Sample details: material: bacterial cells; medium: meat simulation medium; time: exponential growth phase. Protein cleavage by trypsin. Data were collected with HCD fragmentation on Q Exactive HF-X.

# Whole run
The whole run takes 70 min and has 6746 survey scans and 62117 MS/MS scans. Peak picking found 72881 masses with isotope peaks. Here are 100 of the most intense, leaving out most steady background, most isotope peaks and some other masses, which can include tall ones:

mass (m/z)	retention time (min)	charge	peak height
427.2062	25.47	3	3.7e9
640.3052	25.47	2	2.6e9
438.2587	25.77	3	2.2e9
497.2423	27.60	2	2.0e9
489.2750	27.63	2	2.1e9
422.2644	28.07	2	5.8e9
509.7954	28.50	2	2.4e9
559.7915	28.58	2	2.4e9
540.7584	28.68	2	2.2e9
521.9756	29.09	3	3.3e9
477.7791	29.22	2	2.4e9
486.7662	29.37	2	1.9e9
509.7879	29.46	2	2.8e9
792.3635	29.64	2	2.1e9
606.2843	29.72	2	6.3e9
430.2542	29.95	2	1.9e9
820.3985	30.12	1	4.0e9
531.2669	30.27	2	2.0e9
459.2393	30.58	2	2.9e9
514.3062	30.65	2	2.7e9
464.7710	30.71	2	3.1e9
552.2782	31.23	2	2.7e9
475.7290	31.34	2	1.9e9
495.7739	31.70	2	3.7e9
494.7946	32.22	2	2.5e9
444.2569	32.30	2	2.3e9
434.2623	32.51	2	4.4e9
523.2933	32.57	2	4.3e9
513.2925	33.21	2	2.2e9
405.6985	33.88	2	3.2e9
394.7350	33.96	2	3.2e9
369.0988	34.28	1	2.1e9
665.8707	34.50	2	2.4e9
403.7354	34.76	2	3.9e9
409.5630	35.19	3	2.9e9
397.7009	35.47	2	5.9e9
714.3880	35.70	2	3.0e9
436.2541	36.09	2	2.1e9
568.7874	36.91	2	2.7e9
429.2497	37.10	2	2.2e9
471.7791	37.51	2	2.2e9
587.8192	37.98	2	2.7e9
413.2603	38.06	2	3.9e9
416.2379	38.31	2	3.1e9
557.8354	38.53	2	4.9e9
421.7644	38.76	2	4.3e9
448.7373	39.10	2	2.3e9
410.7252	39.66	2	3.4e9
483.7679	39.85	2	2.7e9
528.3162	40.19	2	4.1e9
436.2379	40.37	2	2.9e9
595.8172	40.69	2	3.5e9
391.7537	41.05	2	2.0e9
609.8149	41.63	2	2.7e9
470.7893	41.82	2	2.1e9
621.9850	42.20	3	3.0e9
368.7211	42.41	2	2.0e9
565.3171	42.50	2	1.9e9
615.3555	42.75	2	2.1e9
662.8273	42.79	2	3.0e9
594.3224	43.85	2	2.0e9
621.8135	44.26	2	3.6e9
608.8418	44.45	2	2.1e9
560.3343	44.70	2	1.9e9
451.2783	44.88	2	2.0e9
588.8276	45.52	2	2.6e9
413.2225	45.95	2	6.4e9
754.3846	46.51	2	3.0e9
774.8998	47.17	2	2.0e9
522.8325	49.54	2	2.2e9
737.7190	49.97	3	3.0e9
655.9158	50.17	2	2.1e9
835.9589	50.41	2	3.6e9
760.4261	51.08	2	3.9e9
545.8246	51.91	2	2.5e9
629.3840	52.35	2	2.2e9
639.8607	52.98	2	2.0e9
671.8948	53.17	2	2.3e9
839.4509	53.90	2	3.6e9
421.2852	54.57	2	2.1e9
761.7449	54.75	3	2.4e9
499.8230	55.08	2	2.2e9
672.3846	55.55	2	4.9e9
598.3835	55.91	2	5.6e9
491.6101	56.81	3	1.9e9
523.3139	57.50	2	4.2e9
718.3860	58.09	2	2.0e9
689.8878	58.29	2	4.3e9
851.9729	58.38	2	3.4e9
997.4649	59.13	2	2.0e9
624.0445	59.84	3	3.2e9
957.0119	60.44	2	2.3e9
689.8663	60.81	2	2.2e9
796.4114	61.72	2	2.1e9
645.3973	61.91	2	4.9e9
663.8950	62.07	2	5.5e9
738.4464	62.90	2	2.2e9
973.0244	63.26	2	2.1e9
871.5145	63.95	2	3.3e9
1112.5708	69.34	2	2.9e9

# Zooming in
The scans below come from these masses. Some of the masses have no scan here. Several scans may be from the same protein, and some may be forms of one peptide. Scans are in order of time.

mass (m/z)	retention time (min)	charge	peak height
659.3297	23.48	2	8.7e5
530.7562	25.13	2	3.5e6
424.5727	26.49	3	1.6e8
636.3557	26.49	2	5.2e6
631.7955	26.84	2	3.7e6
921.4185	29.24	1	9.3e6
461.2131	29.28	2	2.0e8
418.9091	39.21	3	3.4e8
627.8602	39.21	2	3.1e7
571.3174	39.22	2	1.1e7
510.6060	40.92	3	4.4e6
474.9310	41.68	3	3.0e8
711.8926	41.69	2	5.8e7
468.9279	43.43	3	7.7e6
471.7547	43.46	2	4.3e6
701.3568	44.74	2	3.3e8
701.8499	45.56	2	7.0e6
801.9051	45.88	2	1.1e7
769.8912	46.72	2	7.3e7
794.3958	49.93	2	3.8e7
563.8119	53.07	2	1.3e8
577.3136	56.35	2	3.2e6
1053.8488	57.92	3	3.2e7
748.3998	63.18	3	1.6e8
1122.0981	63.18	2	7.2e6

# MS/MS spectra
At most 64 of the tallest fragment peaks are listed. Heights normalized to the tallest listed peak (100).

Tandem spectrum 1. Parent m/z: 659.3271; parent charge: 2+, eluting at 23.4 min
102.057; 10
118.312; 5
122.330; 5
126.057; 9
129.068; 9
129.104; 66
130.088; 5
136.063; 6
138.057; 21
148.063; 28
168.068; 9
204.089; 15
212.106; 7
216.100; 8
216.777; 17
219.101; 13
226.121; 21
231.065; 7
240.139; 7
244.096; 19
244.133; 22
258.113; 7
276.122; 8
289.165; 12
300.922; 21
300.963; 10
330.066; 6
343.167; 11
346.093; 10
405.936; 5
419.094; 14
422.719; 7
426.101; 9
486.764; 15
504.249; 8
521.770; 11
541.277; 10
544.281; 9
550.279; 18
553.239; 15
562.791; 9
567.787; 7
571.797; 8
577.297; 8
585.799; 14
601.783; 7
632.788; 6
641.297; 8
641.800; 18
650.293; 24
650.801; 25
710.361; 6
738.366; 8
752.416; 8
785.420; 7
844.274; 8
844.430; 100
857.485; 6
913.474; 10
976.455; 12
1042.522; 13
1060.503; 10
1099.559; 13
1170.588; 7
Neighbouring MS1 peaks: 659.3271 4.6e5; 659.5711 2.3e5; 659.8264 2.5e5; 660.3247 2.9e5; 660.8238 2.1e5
Ions assigned: 148.063 -> y1, 219.101 -> y2, 276.122 -> y3, 1060.503 -> y9, 785.420 -> b6, 913.474 -> b7, 1042.522 -> b8, 521.770 -> b8^2, 1099.559 -> b9, 550.279 -> b9^2, 1170.588 -> b10, 585.799 -> b10^2, 258.113 -> y3-H2O, 240.139 -> b2-H2O, 541.277 -> b9-H2O^2, 102.057 -> a1
Best hit: EKERLEQEGAE (confidence 98%)

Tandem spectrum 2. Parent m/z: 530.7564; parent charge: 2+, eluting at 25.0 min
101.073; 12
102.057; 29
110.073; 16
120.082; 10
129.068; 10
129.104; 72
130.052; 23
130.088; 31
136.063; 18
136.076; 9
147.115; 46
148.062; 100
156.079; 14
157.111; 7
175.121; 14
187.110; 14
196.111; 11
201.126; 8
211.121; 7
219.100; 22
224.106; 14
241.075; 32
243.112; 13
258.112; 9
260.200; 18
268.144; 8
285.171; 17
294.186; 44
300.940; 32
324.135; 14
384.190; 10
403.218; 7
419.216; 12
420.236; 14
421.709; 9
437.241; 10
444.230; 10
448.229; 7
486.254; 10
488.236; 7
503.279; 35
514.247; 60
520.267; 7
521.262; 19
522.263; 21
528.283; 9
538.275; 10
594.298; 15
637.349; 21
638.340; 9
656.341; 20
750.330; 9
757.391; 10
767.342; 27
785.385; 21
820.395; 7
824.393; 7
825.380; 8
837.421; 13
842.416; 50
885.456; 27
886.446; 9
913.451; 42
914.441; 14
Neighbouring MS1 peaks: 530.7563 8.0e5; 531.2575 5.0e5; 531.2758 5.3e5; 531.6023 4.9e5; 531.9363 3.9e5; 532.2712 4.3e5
Relative to scan 1, this peptide measures about 257.14 Da lighter. The peaks in common include scan 1's y1 and y2. Shifted by that mass, divided by the ion's charge: that scan's b6 to 528.283 (b4 here), b7 to 656.341 (b5 here), b8 to 785.385 (b6 here), b9 to 842.416 (b7 here), b9^2 to 421.709 (b7^2 here).
Ions assigned: 148.062 -> y1, 219.100 -> y2, 528.283 -> b4, 656.341 -> b5, 785.385 -> b6, 842.416 -> b7, 421.709 -> b7^2, 913.451 -> b8, 130.052 -> y1-H2O, 258.112 -> y3-H2O, 914.441 -> y8-NH3, 268.144 -> b2-H2O, 638.340 -> b5-H2O, 384.190 -> b6-H2O^2, 824.393 -> b7-H2O, 825.380 -> b7-NH3, 448.229 -> b8-H2O^2, 102.057 -> a1, 757.391 -> a6, 885.456 -> a8, 101.073 -> Imm-Q
Best hit: ERLEQEGAE (confidence 98%)

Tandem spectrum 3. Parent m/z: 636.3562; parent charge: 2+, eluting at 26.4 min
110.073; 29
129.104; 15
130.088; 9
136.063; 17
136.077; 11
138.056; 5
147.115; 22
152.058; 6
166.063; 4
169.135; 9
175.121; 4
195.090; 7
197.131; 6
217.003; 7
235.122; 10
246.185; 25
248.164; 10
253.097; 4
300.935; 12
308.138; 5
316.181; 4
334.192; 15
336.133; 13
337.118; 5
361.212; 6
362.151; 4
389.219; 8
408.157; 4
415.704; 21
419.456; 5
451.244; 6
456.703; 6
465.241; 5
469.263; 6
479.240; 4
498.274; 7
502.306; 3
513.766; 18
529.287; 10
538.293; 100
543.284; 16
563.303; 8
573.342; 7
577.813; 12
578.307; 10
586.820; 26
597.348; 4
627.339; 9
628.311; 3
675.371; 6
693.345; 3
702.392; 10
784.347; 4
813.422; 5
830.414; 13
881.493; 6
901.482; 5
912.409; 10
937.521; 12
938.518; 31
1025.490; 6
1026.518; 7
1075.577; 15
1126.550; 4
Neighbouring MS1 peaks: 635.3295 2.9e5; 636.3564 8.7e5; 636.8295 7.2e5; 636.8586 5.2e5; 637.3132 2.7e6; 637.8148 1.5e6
Ions assigned: 147.115 -> y1, 246.185 -> y2, 361.212 -> y3, 498.274 -> y4, 597.348 -> y5, 881.493 -> y9, 938.518 -> y10, 1075.577 -> y11, 538.293 -> y11^2, 586.820 -> y12^2, 197.131 -> b2, 334.192 -> b3, 675.371 -> b8, 1026.518 -> b11, 513.766 -> b11^2, 563.303 -> b12^2, 129.104 -> y1-H2O, 130.088 -> y1-NH3, 529.287 -> y11-H2O^2, 577.813 -> y12-H2O^2, 578.307 -> y12-NH3^2, 316.181 -> b3-H2O, 169.135 -> a2, 195.090 -> internal HG, 235.122 -> internal PH, 253.097 -> internal HD, 110.073 -> Imm-H
Best hit: VPHGGGGIVHDVK (confidence 99%)

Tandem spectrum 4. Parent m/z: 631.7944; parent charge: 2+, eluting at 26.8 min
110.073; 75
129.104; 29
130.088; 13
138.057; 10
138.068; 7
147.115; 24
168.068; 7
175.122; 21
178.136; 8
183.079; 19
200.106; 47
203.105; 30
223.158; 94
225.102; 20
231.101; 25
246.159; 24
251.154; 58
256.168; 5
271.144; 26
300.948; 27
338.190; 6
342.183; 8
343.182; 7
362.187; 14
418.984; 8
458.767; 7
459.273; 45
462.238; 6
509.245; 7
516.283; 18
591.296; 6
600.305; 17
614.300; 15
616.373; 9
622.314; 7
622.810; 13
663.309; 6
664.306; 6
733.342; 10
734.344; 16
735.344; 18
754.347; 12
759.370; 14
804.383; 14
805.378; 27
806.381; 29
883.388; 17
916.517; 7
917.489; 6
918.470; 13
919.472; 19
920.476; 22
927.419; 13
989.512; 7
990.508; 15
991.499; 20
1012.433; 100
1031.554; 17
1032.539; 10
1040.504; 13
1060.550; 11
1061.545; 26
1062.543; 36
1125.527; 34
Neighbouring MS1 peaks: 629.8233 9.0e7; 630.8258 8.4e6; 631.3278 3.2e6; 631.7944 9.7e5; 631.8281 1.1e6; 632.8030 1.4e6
Ions assigned: 175.122 -> y1, 246.159 -> y2, 462.238 -> y4, 754.347 -> y6, 883.388 -> y7, 1012.433 -> y8, 1125.527 -> y9, 251.154 -> b2, 509.245 -> b4, 362.187 -> b3-H2O, 223.158 -> a2, 110.073 -> Imm-H
Best hit: HIEEYESEAR (confidence 99%)

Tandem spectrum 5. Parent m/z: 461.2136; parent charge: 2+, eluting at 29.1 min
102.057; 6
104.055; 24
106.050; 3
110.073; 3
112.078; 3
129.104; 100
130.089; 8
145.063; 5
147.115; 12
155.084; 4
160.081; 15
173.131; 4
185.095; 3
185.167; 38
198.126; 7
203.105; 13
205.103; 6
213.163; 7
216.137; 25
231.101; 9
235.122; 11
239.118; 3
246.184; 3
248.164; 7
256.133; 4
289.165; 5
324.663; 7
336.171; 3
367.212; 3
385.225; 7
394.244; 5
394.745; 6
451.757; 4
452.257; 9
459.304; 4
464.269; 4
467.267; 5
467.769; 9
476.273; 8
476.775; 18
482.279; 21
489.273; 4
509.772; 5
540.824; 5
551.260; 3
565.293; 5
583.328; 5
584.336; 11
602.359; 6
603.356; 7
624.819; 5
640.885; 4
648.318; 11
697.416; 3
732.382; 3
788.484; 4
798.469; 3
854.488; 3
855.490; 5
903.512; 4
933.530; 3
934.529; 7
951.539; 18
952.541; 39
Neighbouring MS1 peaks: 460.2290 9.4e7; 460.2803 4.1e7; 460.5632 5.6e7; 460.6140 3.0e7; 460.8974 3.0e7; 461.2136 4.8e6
Ions assigned: 289.165 -> y2, 551.260 -> y4, 648.318 -> y5, 324.663 -> y5^2, 145.063 -> b2, 102.057 -> Imm-E
Best hit: SGEPFDNR (confidence 90%)

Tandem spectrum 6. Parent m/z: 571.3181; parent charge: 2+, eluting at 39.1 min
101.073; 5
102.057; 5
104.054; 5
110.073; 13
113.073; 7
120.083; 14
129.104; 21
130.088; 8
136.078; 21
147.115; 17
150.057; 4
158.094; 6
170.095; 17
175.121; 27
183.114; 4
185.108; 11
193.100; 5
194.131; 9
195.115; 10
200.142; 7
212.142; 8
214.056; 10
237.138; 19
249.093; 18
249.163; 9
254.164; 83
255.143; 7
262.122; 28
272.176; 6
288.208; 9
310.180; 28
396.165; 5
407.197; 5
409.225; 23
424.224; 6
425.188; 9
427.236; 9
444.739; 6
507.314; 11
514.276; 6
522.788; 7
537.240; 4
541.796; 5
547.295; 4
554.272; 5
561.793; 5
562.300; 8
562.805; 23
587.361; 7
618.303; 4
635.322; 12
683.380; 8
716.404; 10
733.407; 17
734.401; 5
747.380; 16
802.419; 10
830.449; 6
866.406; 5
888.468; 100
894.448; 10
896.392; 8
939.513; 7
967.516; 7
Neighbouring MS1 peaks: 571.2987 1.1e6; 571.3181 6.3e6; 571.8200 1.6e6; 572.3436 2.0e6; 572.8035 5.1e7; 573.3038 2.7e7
Ions assigned: 175.121 -> y1, 409.225 -> y3, 635.322 -> y5, 888.468 -> y8, 444.739 -> y8^2, 522.788 -> y9^2, 254.164 -> b2, 507.314 -> b5, 733.407 -> b7, 967.516 -> b9, 158.094 -> y1-NH3, 514.276 -> y9-NH3^2, 237.138 -> b2-NH3, 939.513 -> a9, 562.805 -> p-NH3^2, 102.057 -> Imm-E, 120.083 -> Imm-F
Best hit: PRPGVPESFR (confidence 99%)

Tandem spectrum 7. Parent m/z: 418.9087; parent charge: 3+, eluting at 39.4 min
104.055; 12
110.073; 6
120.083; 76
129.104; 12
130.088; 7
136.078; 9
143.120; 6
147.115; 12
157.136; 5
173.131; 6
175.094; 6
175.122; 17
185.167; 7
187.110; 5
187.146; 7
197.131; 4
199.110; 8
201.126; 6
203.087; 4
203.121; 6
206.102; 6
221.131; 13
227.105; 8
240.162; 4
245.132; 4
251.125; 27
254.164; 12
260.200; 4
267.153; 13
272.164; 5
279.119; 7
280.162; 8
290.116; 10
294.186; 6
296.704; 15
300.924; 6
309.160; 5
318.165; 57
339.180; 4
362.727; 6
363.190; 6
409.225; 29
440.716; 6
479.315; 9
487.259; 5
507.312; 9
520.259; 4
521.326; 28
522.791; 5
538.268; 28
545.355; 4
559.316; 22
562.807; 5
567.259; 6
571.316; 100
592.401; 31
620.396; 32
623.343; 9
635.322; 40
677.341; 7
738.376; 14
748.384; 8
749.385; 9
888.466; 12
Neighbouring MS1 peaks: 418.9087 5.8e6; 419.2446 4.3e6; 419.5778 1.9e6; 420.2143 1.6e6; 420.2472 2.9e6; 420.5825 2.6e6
Against scan 6, this peptide measures about 113.08 Da heavier. The two peak together, so the shorter may have broken off the longer in the ion source. The peaks in common include scan 6's y1, y3, y5, y8 and y9^2. Moved by the same mass: that scan's b5 to 620.396 (b6 here).
Ions assigned: 175.122 -> y1, 409.225 -> y3, 538.268 -> y4, 635.322 -> y5, 318.165 -> y5^2, 888.466 -> y8, 522.791 -> y9^2, 571.316 -> y10^2, 521.326 -> b5, 620.396 -> b6, 520.259 -> y4-H2O, 309.160 -> y5-H2O^2, 562.807 -> y10-NH3^2, 592.401 -> a6, 197.131 -> internal VP, 199.110 -> internal PE-CO, 227.105 -> internal PE, 254.164 -> internal PR, 507.312 -> internal PRPGV, 120.083 -> Imm-F
Best hit: IPRPGVPESFR (confidence 99%)

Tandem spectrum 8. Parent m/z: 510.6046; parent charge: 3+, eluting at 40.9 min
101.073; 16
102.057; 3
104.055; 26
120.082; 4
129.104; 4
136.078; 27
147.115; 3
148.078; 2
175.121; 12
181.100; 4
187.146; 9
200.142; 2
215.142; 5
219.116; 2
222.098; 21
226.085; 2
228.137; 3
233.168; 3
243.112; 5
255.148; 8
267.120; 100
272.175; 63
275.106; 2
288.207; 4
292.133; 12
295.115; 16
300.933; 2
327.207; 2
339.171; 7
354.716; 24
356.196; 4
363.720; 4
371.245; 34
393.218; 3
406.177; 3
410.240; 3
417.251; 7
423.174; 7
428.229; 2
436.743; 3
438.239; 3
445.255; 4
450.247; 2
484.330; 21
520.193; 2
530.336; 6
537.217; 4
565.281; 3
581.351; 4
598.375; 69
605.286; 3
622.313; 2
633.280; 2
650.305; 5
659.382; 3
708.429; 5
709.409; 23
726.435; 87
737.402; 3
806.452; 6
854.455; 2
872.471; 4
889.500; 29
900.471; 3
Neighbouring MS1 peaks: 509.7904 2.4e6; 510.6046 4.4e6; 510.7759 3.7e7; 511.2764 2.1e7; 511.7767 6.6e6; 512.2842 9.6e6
Ions assigned: 175.121 -> y1, 288.207 -> y2, 417.251 -> y3, 530.336 -> y4, 659.382 -> y5, 102.057 -> Imm-E
Best hit: KVLDANDDEIELR (confidence 70%)

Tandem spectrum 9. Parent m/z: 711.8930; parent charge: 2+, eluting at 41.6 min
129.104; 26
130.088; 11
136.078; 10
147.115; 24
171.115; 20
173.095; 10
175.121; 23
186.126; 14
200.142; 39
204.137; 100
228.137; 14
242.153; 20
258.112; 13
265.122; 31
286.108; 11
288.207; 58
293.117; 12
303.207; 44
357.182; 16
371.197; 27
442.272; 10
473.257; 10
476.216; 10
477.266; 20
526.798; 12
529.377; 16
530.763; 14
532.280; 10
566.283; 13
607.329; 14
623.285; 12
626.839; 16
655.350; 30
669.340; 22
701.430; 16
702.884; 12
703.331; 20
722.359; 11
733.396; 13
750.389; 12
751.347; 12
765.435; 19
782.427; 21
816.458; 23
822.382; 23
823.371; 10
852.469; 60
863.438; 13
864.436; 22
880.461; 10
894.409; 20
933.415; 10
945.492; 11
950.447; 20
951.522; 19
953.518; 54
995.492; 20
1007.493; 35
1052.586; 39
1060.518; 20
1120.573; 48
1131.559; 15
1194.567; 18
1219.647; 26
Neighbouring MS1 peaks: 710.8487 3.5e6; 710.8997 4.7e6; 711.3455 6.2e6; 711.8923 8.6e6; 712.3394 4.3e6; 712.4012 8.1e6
Ions assigned: 147.115 -> y1, 204.137 -> y2, 303.207 -> y3, 529.377 -> y5, 701.430 -> y7, 816.458 -> y8, 953.518 -> y9, 477.266 -> y9^2, 1052.586 -> y10, 526.798 -> y10^2, 626.839 -> y12^2, 655.350 -> y13^2, 171.115 -> b2, 242.153 -> b3, 371.197 -> b4, 607.329 -> b6, 722.359 -> b7, 894.409 -> b9, 1007.493 -> b10, 1120.573 -> b11, 1219.647 -> b12, 129.104 -> y1-H2O, 130.088 -> y1-NH3, 186.126 -> y2-H2O, 702.884 -> p-H2O^2, 258.112 -> internal GAE, 357.182 -> internal GAEV
Best hit: IGAEVHDGDLLVGK (confidence 99%)
Probably mixed in: ATEGLQAQFGEDR [z=2] - 173.095 -> b2, 175.121 -> y1, 476.216 -> y4, 623.285 -> y5, 751.347 -> y6, 822.382 -> y7, 950.447 -> y8

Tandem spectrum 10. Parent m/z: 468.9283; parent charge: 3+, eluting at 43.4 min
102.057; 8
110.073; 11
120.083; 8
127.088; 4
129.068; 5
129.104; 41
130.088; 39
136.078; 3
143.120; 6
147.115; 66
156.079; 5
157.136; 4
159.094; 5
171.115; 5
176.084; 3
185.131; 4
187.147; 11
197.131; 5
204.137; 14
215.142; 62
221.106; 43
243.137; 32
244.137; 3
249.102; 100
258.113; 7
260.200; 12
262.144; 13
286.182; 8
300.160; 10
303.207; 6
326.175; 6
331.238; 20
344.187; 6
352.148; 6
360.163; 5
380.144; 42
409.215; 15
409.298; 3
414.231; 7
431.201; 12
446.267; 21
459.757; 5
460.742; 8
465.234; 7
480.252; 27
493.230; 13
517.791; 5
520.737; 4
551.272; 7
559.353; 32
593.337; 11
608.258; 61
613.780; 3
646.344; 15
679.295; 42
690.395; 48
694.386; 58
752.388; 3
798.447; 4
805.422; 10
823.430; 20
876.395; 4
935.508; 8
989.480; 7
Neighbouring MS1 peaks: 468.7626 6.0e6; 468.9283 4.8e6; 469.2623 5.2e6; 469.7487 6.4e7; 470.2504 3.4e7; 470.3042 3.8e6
Ions assigned: 147.115 -> y1, 204.137 -> y2, 303.207 -> y3, 798.447 -> y8, 935.508 -> y9, 517.791 -> y10^2, 646.344 -> y13^2, 171.115 -> b2, 876.395 -> b9, 989.480 -> b10, 129.104 -> y1-H2O, 130.088 -> y1-NH3, 286.182 -> y3-NH3, 143.120 -> a2, 102.057 -> Imm-E, 110.073 -> Imm-H
Best hit: IGAEVHD(-h2o)GDLLVGK (confidence 45%); or IGAEVHDGD(-h2o)LLVGK (confidence 45%)

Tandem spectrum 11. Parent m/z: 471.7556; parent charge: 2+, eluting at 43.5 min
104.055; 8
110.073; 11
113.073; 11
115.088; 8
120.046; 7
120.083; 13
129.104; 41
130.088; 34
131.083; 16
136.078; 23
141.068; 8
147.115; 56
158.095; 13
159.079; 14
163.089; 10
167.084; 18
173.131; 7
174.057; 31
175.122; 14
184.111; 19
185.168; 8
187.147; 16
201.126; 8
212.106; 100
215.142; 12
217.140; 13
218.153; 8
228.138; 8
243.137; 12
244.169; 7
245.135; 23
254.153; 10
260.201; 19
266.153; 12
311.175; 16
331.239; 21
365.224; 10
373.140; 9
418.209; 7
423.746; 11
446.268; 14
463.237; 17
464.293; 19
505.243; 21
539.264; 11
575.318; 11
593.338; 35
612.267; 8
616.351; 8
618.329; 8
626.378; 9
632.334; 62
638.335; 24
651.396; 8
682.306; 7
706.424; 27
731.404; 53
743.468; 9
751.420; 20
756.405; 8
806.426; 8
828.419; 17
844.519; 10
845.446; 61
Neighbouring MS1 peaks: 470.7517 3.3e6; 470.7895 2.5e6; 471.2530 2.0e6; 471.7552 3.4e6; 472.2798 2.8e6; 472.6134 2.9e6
Ions assigned: 147.115 -> y1, 260.201 -> y2, 331.239 -> y3, 446.268 -> y4, 632.334 -> y6, 731.404 -> y7, 845.446 -> y8, 212.106 -> b2, 311.175 -> b3, 612.267 -> b6, 129.104 -> y1-H2O, 130.088 -> y1-NH3, 828.419 -> y8-NH3, 184.111 -> a2, 463.237 -> p-NH3^2, 373.140 -> internal GEDA
Best hit: PNVGEDALK (confidence 99%)

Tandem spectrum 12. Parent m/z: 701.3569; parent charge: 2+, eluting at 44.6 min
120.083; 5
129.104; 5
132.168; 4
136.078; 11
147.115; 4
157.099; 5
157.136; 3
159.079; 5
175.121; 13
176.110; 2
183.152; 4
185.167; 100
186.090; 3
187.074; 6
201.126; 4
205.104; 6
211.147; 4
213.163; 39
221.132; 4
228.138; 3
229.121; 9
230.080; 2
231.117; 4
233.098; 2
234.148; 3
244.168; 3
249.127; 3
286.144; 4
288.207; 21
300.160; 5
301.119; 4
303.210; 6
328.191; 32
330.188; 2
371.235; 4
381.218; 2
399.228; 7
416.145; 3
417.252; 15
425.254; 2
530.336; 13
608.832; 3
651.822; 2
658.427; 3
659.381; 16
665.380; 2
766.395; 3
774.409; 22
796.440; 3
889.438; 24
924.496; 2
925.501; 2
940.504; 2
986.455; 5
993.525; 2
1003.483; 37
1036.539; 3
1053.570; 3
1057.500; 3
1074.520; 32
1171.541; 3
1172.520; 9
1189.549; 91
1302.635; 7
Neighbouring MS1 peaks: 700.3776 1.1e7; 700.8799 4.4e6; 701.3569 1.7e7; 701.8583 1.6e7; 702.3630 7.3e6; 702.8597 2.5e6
Ions assigned: 175.121 -> y1, 288.207 -> y2, 417.252 -> y3, 530.336 -> y4, 659.381 -> y5, 774.409 -> y6, 889.438 -> y7, 1003.483 -> y8, 1074.520 -> y9, 1189.549 -> y10, 1302.635 -> y11, 651.822 -> y11^2, 213.163 -> b2, 328.191 -> b3, 399.228 -> b4, 986.455 -> y8-NH3, 1057.500 -> y9-NH3, 1171.541 -> y10-H2O, 1172.520 -> y10-NH3, 381.218 -> b4-H2O, 185.167 -> a2, 371.235 -> a4, 159.079 -> internal DA-CO, 186.090 -> internal AN, 187.074 -> internal DA, 201.126 -> internal LD-CO, 229.121 -> internal LD, 230.080 -> internal ND, 300.160 -> internal LDA, 301.119 -> internal DAN, 416.145 -> internal DAND
Best hit: VLDANDDEIELR (confidence 99%)

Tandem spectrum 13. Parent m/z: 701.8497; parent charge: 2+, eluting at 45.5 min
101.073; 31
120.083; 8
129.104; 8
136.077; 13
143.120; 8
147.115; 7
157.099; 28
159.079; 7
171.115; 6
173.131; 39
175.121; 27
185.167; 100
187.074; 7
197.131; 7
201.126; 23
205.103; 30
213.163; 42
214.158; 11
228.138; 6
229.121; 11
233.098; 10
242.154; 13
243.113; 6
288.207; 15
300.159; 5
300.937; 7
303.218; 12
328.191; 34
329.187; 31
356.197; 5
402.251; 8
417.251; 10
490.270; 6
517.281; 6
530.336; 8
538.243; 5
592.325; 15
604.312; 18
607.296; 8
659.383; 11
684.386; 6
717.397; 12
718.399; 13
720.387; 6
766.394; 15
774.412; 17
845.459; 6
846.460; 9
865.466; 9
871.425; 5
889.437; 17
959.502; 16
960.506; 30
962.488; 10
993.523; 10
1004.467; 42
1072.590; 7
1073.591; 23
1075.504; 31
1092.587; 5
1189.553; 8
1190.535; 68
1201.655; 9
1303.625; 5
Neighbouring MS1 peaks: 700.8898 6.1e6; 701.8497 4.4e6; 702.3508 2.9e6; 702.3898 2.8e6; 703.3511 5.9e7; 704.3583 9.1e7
Relative to scan 12, the neutral mass is about 0.99 Da heavier. The peaks in common include scan 12's b3, y1, y2, y3, y4, y5, y6 and y7. Moved by the same mass: scan 12's y8 to 1004.467, y9 to 1075.504, y10 to 1190.535, y11 to 1303.625.
Ions assigned: 175.121 -> y1, 288.207 -> y2, 417.251 -> y3, 530.336 -> y4, 659.383 -> y5, 774.412 -> y6, 889.437 -> y7, 1004.467 -> y8, 1075.504 -> y9, 1190.535 -> y10, 1303.625 -> y11, 213.163 -> b2, 328.191 -> b3, 871.425 -> y7-H2O, 185.167 -> a2, 159.079 -> internal DA-CO, 187.074 -> internal DA, 201.126 -> internal LD-CO, 229.121 -> internal LD, 300.159 -> internal LDA
Best hit: VLDAN(deam)DDEIELR (confidence 99%)

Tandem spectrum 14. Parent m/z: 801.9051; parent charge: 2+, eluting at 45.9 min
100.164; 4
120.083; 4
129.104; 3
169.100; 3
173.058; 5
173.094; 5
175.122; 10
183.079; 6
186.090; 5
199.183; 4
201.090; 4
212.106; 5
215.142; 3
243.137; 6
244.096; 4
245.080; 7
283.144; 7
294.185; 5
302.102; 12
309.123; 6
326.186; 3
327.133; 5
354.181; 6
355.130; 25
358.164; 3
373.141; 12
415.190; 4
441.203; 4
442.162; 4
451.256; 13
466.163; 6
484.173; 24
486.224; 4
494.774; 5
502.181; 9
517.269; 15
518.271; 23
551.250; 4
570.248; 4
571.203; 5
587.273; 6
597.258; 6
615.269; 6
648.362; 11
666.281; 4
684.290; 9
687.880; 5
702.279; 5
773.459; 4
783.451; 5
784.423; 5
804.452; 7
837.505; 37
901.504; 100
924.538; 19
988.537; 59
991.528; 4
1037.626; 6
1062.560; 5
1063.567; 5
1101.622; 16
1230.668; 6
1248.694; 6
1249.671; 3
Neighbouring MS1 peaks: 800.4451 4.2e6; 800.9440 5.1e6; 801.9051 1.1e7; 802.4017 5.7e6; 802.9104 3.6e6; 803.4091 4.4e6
Ions assigned: 175.122 -> y1, 648.362 -> y5, 804.452 -> y7, 901.504 -> y8, 451.256 -> y8^2, 988.537 -> y9, 494.774 -> y9^2, 1101.622 -> y10, 1230.668 -> y11, 201.090 -> b2, 373.141 -> b4, 502.181 -> b5, 615.269 -> b6, 837.505 -> y8-CH4SO, 924.538 -> y9-CH4SO, 1037.626 -> y10-CH4SO, 183.079 -> b2-H2O, 355.130 -> b4-H2O, 484.173 -> b5-H2O, 597.258 -> b6-H2O, 684.290 -> b7-H2O, 173.094 -> a2, 587.273 -> a6, 173.058 -> internal GD, 215.142 -> internal EL-CO, 243.137 -> internal EL, 244.096 -> internal AGD, 245.080 -> internal DE, 302.102 -> internal GDE, 358.164 -> internal DEL, 415.190 -> internal GDEL
Best hit: EAGDELSPGVNM(ox)LVR (confidence 99%)

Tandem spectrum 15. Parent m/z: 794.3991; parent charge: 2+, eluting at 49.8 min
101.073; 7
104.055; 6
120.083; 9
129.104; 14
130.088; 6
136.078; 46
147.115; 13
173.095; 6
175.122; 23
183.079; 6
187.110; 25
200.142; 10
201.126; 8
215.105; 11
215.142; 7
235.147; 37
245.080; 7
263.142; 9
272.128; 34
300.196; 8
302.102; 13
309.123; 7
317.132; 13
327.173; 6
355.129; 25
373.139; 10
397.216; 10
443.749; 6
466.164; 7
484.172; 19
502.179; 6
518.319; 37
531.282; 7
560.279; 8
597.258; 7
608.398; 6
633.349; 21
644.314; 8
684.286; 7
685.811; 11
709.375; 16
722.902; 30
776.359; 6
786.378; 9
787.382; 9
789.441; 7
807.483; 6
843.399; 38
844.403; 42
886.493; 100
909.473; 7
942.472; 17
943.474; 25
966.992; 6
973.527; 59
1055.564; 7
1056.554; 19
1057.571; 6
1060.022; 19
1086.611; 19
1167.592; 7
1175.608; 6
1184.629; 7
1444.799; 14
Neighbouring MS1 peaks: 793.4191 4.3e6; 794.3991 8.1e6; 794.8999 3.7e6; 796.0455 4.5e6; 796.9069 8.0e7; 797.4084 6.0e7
Compared with scan 14, this peptide measures about 15.01 Da lighter. Shared peaks include that scan's b4, b5 and y1. Moved by the same mass, divided by the ion's charge: that scan's y5 to 633.349, y7 to 789.441, y8 to 886.493, y8^2 to 443.749, y9 to 973.527.
Ions assigned: 175.122 -> y1, 518.319 -> y4, 633.349 -> y5, 789.441 -> y7, 886.493 -> y8, 443.749 -> y8^2, 973.527 -> y9, 1086.611 -> y10, 373.139 -> b4, 502.179 -> b5, 183.079 -> b2-H2O, 355.129 -> b4-H2O, 484.172 -> b5-H2O, 597.258 -> b6-H2O, 684.286 -> b7-H2O, 173.095 -> a2, 272.128 -> internal GVN(deam), 302.102 -> internal GDE, 104.055 -> Imm-M
Best hit: EAGDELSPGVN(deam)MLVR (confidence 99%)

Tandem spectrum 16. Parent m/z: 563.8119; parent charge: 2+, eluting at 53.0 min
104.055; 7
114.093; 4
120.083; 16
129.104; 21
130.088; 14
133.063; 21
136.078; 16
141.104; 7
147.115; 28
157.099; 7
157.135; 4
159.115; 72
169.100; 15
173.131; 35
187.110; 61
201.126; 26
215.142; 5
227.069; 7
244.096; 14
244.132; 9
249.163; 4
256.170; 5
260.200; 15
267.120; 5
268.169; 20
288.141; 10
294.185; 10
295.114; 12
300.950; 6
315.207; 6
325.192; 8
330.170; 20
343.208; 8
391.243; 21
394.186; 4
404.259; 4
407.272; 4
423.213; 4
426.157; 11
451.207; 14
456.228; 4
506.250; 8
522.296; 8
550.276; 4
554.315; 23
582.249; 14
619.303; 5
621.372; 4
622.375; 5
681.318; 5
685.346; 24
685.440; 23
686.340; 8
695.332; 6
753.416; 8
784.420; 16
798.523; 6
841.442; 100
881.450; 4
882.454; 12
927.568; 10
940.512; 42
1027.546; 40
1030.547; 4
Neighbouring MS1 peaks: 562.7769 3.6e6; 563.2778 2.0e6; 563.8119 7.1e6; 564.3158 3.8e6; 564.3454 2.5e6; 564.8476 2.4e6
Ions assigned: 147.115 -> y1, 260.200 -> y2, 391.243 -> y3, 685.346 -> y5, 784.420 -> y6, 841.442 -> y7, 940.512 -> y8, 1027.546 -> y9, 187.110 -> b2, 129.104 -> y1-H2O, 130.088 -> y1-NH3, 169.100 -> b2-H2O, 268.169 -> b3-H2O, 325.192 -> b4-H2O, 159.115 -> a2, 157.099 -> internal VG, 244.132 -> internal SVG, 256.170 -> internal VGV, 267.120 -> internal MY-CO, 288.141 -> internal GVM, 295.114 -> internal MY, 394.186 -> internal VMY, 426.157 -> internal MYM, 451.207 -> internal GVMY, 104.055 -> Imm-M, 136.078 -> Imm-Y
Best hit: VSVGVMYMIK (confidence 99%)
Probably mixed in: DQEMVDIFK [z=2] - 244.096 -> b2, 294.185 -> y2, 407.272 -> y3, 522.296 -> y4, 621.372 -> y5, 881.450 -> y7

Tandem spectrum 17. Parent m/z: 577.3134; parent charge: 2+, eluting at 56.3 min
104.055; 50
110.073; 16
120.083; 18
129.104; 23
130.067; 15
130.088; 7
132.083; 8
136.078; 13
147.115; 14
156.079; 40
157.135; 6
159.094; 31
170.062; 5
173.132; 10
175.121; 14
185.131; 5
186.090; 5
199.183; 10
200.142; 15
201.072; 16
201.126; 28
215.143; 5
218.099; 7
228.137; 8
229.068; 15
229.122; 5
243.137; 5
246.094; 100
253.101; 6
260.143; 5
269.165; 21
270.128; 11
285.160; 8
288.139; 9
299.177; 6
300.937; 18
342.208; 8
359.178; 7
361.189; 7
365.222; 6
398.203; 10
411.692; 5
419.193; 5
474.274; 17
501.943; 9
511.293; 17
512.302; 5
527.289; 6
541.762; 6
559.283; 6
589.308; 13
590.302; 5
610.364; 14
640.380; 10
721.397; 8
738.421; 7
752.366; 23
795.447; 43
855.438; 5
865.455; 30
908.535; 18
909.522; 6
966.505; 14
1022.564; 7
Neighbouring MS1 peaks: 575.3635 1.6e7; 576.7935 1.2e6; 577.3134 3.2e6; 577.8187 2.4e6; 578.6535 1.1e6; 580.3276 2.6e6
Ions assigned: 156.079 -> y1, 269.165 -> y2, 398.203 -> y3, 511.293 -> y4, 610.364 -> y5, 738.421 -> y6, 795.447 -> y7, 908.535 -> y8, 1022.564 -> y9, 246.094 -> b2, 359.178 -> b3, 721.397 -> y6-NH3, 229.068 -> b2-NH3, 218.099 -> a2, 186.090 -> internal GQ, 200.142 -> internal NI-CO, 215.143 -> internal LE-CO, 228.137 -> internal NI, 243.137 -> internal LE, 285.160 -> internal NIG, 299.177 -> internal IGQ, 342.208 -> internal VLE, 104.055 -> Imm-M, 110.073 -> Imm-H
Best hit: MNIGQVLELH (confidence 99%)

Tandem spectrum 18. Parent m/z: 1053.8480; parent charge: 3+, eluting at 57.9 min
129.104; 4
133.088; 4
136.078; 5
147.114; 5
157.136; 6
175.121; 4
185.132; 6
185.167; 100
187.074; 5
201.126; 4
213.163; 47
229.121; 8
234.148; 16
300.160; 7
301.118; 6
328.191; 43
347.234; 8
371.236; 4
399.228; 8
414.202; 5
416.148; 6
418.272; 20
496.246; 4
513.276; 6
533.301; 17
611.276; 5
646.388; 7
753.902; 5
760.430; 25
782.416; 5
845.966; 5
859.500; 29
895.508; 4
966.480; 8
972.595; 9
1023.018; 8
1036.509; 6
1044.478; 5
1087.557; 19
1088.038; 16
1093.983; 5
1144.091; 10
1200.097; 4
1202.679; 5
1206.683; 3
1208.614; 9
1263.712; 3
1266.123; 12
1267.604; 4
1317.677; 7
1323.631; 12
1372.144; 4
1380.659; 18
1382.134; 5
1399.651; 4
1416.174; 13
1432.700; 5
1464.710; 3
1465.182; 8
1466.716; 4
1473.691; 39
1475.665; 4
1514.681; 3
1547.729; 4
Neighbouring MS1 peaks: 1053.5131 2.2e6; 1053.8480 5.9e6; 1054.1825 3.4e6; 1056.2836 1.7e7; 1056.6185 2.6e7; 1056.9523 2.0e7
Ions assigned: 147.114 -> y1, 234.148 -> y2, 347.234 -> y3, 418.272 -> y4, 533.301 -> y5, 646.388 -> y6, 760.430 -> y7, 859.500 -> y8, 1317.677 -> y12, 1432.700 -> y13, 1547.729 -> y14, 966.480 -> y17^2, 1023.018 -> y18^2, 1144.091 -> y20^2, 1208.614 -> y21^2, 1266.123 -> y22^2, 1323.631 -> y23^2, 1380.659 -> y24^2, 1416.174 -> y25^2, 1473.691 -> y26^2, 213.163 -> b2, 328.191 -> b3, 399.228 -> b4, 513.276 -> b5, 1093.983 -> b19^2, 129.104 -> y1-H2O, 201.126 -> y4-NH3^2, 1200.097 -> y21-NH3^2, 1372.144 -> y24-NH3^2, 1465.182 -> y26-NH3^2, 496.246 -> b5-NH3, 611.276 -> b6-NH3, 185.167 -> a2, 371.236 -> a4, 157.136 -> internal AL-CO, 185.132 -> internal AL, 187.074 -> internal DA, 229.121 -> internal LD, 300.160 -> internal LDA, 301.118 -> internal DAN, 414.202 -> internal LDAN, 416.148 -> internal DAND
Best hit: VLDANDDEIELRDLDDDDDIVNIDALSK selected as M+1 (confidence 99%)

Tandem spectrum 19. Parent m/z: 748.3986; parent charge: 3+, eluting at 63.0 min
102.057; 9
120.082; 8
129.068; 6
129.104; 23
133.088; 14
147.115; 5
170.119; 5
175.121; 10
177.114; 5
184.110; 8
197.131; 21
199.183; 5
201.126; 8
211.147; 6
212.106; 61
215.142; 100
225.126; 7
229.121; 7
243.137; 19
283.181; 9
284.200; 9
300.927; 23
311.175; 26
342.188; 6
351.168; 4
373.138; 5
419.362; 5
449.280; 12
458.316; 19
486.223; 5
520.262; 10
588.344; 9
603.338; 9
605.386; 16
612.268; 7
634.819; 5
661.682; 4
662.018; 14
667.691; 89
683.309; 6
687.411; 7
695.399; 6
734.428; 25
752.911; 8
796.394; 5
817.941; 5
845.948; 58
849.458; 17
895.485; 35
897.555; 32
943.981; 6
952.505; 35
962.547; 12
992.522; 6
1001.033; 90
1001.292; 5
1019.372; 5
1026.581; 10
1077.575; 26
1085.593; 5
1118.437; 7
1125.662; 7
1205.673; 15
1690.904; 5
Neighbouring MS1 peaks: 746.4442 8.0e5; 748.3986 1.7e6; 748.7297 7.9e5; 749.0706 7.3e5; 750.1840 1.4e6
Ions assigned: 175.121 -> y1, 458.316 -> y4, 605.386 -> y5, 734.428 -> y6, 849.458 -> y7, 962.547 -> y8, 1077.575 -> y9, 1205.673 -> y10, 603.338 -> y10^2, 695.399 -> y12^2, 752.911 -> y13^2, 845.948 -> y15^2, 895.485 -> y16^2, 952.505 -> y17^2, 1001.033 -> y18^2, 667.691 -> y18^3, 243.137 -> b2, 992.522 -> y18-NH3^2, 225.126 -> b2-H2O, 102.057 -> a1, 215.142 -> a2, 184.110 -> internal PN-CO, 201.126 -> internal DL-CO, 211.147 -> internal IP, 212.106 -> internal PN, 229.121 -> internal DL, 284.200 -> internal GII, 311.175 -> internal PNV, 373.138 -> internal GEDA, 612.268 -> internal PNVGED, 120.082 -> Imm-F
Best hit: EIPNVGEDALKDLDEFGIIR (confidence 99%)

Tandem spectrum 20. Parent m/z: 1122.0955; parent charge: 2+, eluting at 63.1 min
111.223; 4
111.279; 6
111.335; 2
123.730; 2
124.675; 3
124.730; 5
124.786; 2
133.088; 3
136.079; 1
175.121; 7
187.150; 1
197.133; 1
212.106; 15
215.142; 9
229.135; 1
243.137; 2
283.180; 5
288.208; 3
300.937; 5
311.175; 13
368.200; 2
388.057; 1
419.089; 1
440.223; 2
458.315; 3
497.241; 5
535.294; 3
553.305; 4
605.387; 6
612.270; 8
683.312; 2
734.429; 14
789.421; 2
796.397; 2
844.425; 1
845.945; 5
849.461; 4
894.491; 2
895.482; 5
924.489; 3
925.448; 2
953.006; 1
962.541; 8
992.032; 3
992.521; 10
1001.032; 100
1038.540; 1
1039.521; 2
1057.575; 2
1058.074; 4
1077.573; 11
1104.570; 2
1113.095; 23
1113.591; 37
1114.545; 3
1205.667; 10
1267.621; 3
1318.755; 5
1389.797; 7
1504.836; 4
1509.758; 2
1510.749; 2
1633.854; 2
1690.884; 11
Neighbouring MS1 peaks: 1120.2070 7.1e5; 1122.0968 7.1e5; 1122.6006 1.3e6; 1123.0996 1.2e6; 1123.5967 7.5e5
The same neutral mass as scan 19, in a different charge state and at about the same time. Shared peaks include that scan's y6, y7, y8, y9, y10, y15^2, y16^2 and y18^2.
Ions assigned: 175.121 -> y1, 288.208 -> y2, 458.315 -> y4, 605.387 -> y5, 734.429 -> y6, 849.461 -> y7, 962.541 -> y8, 1077.573 -> y9, 1205.667 -> y10, 1318.755 -> y11, 1389.797 -> y12, 1504.836 -> y13, 1633.854 -> y14, 1690.884 -> y15, 845.945 -> y15^2, 895.482 -> y16^2, 1001.032 -> y18^2, 1057.575 -> y19^2, 243.137 -> b2, 553.305 -> b5, 925.448 -> b9, 1509.758 -> b14, 992.032 -> y18-H2O^2, 992.521 -> y18-NH3^2, 535.294 -> b5-H2O, 215.142 -> a2, 1113.095 -> p-H2O^2, 1113.591 -> p-NH3^2, 212.106 -> internal PN, 311.175 -> internal PNV, 368.200 -> internal PNVG, 497.241 -> internal PNVGE, 612.270 -> internal PNVGED, 1058.074 -> y19^2 iso1, 1510.749 -> b14 iso1
Best hit: EIPNVGEDALKDLDEFGIIR (confidence 99%)

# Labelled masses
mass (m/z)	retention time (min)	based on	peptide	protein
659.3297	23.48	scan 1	EKERLEQEGAE	rpoB
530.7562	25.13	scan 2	ERLEQEGAE	rpoB
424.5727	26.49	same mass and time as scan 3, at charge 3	VPHGGGGIVHDVK	rpoB
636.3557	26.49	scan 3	VPHGGGGIVHDVK	rpoB
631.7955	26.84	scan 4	HIEEYESEAR	rpoB
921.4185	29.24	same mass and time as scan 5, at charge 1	SGEPFDNR	rpoB
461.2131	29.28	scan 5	SGEPFDNR	rpoB
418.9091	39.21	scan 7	IPRPGVPESFR	rpoB
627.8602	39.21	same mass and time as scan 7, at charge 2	IPRPGVPESFR	rpoB
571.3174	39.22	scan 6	PRPGVPESFR	rpoB
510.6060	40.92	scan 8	KVLDANDDEIELR (uncertain)	rpoB, if the peptide is right
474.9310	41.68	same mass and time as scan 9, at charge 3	IGAEVHDGDLLVGK	rpoB
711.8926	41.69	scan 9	IGAEVHDGDLLVGK	rpoB
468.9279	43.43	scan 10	IGAEVHD(-h2o)GDLLVGK (site uncertain)	rpoB
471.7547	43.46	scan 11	PNVGEDALK	rpoB
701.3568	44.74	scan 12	VLDANDDEIELR	rpoB
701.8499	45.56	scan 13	VLDAN(deam)DDEIELR	rpoB
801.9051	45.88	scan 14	EAGDELSPGVNM(ox)LVR	rpoB
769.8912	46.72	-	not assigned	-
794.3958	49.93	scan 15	EAGDELSPGVN(deam)MLVR	rpoB
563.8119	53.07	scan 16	VSVGVMYMIK	rpoB
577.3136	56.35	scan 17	MNIGQVLELH	rpoB
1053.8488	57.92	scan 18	VLDANDDEIELRDLDDDDDIVNIDALSK selected as M+1	rpoB
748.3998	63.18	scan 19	EIPNVGEDALKDLDEFGIIR	rpoB
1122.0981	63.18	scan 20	EIPNVGEDALKDLDEFGIIR	rpoB

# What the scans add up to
- Scans 1, 2, 3, 4, 5, 6, 7, 9, 10, 11, 12, 13, 14, 15, 16, 17, 18, 19 and 20: 15 peptides of DNA-directed RNA polymerase subunit beta (rpoB, A0AAW8RC42). These scans cover residues 790-799, 811-844, 878-890, 895-909, 965-974, 1021-1038, 1118-1128, 1143-1170 and 1184-1194 of its 1194 residues. Scan 8 may belong here too.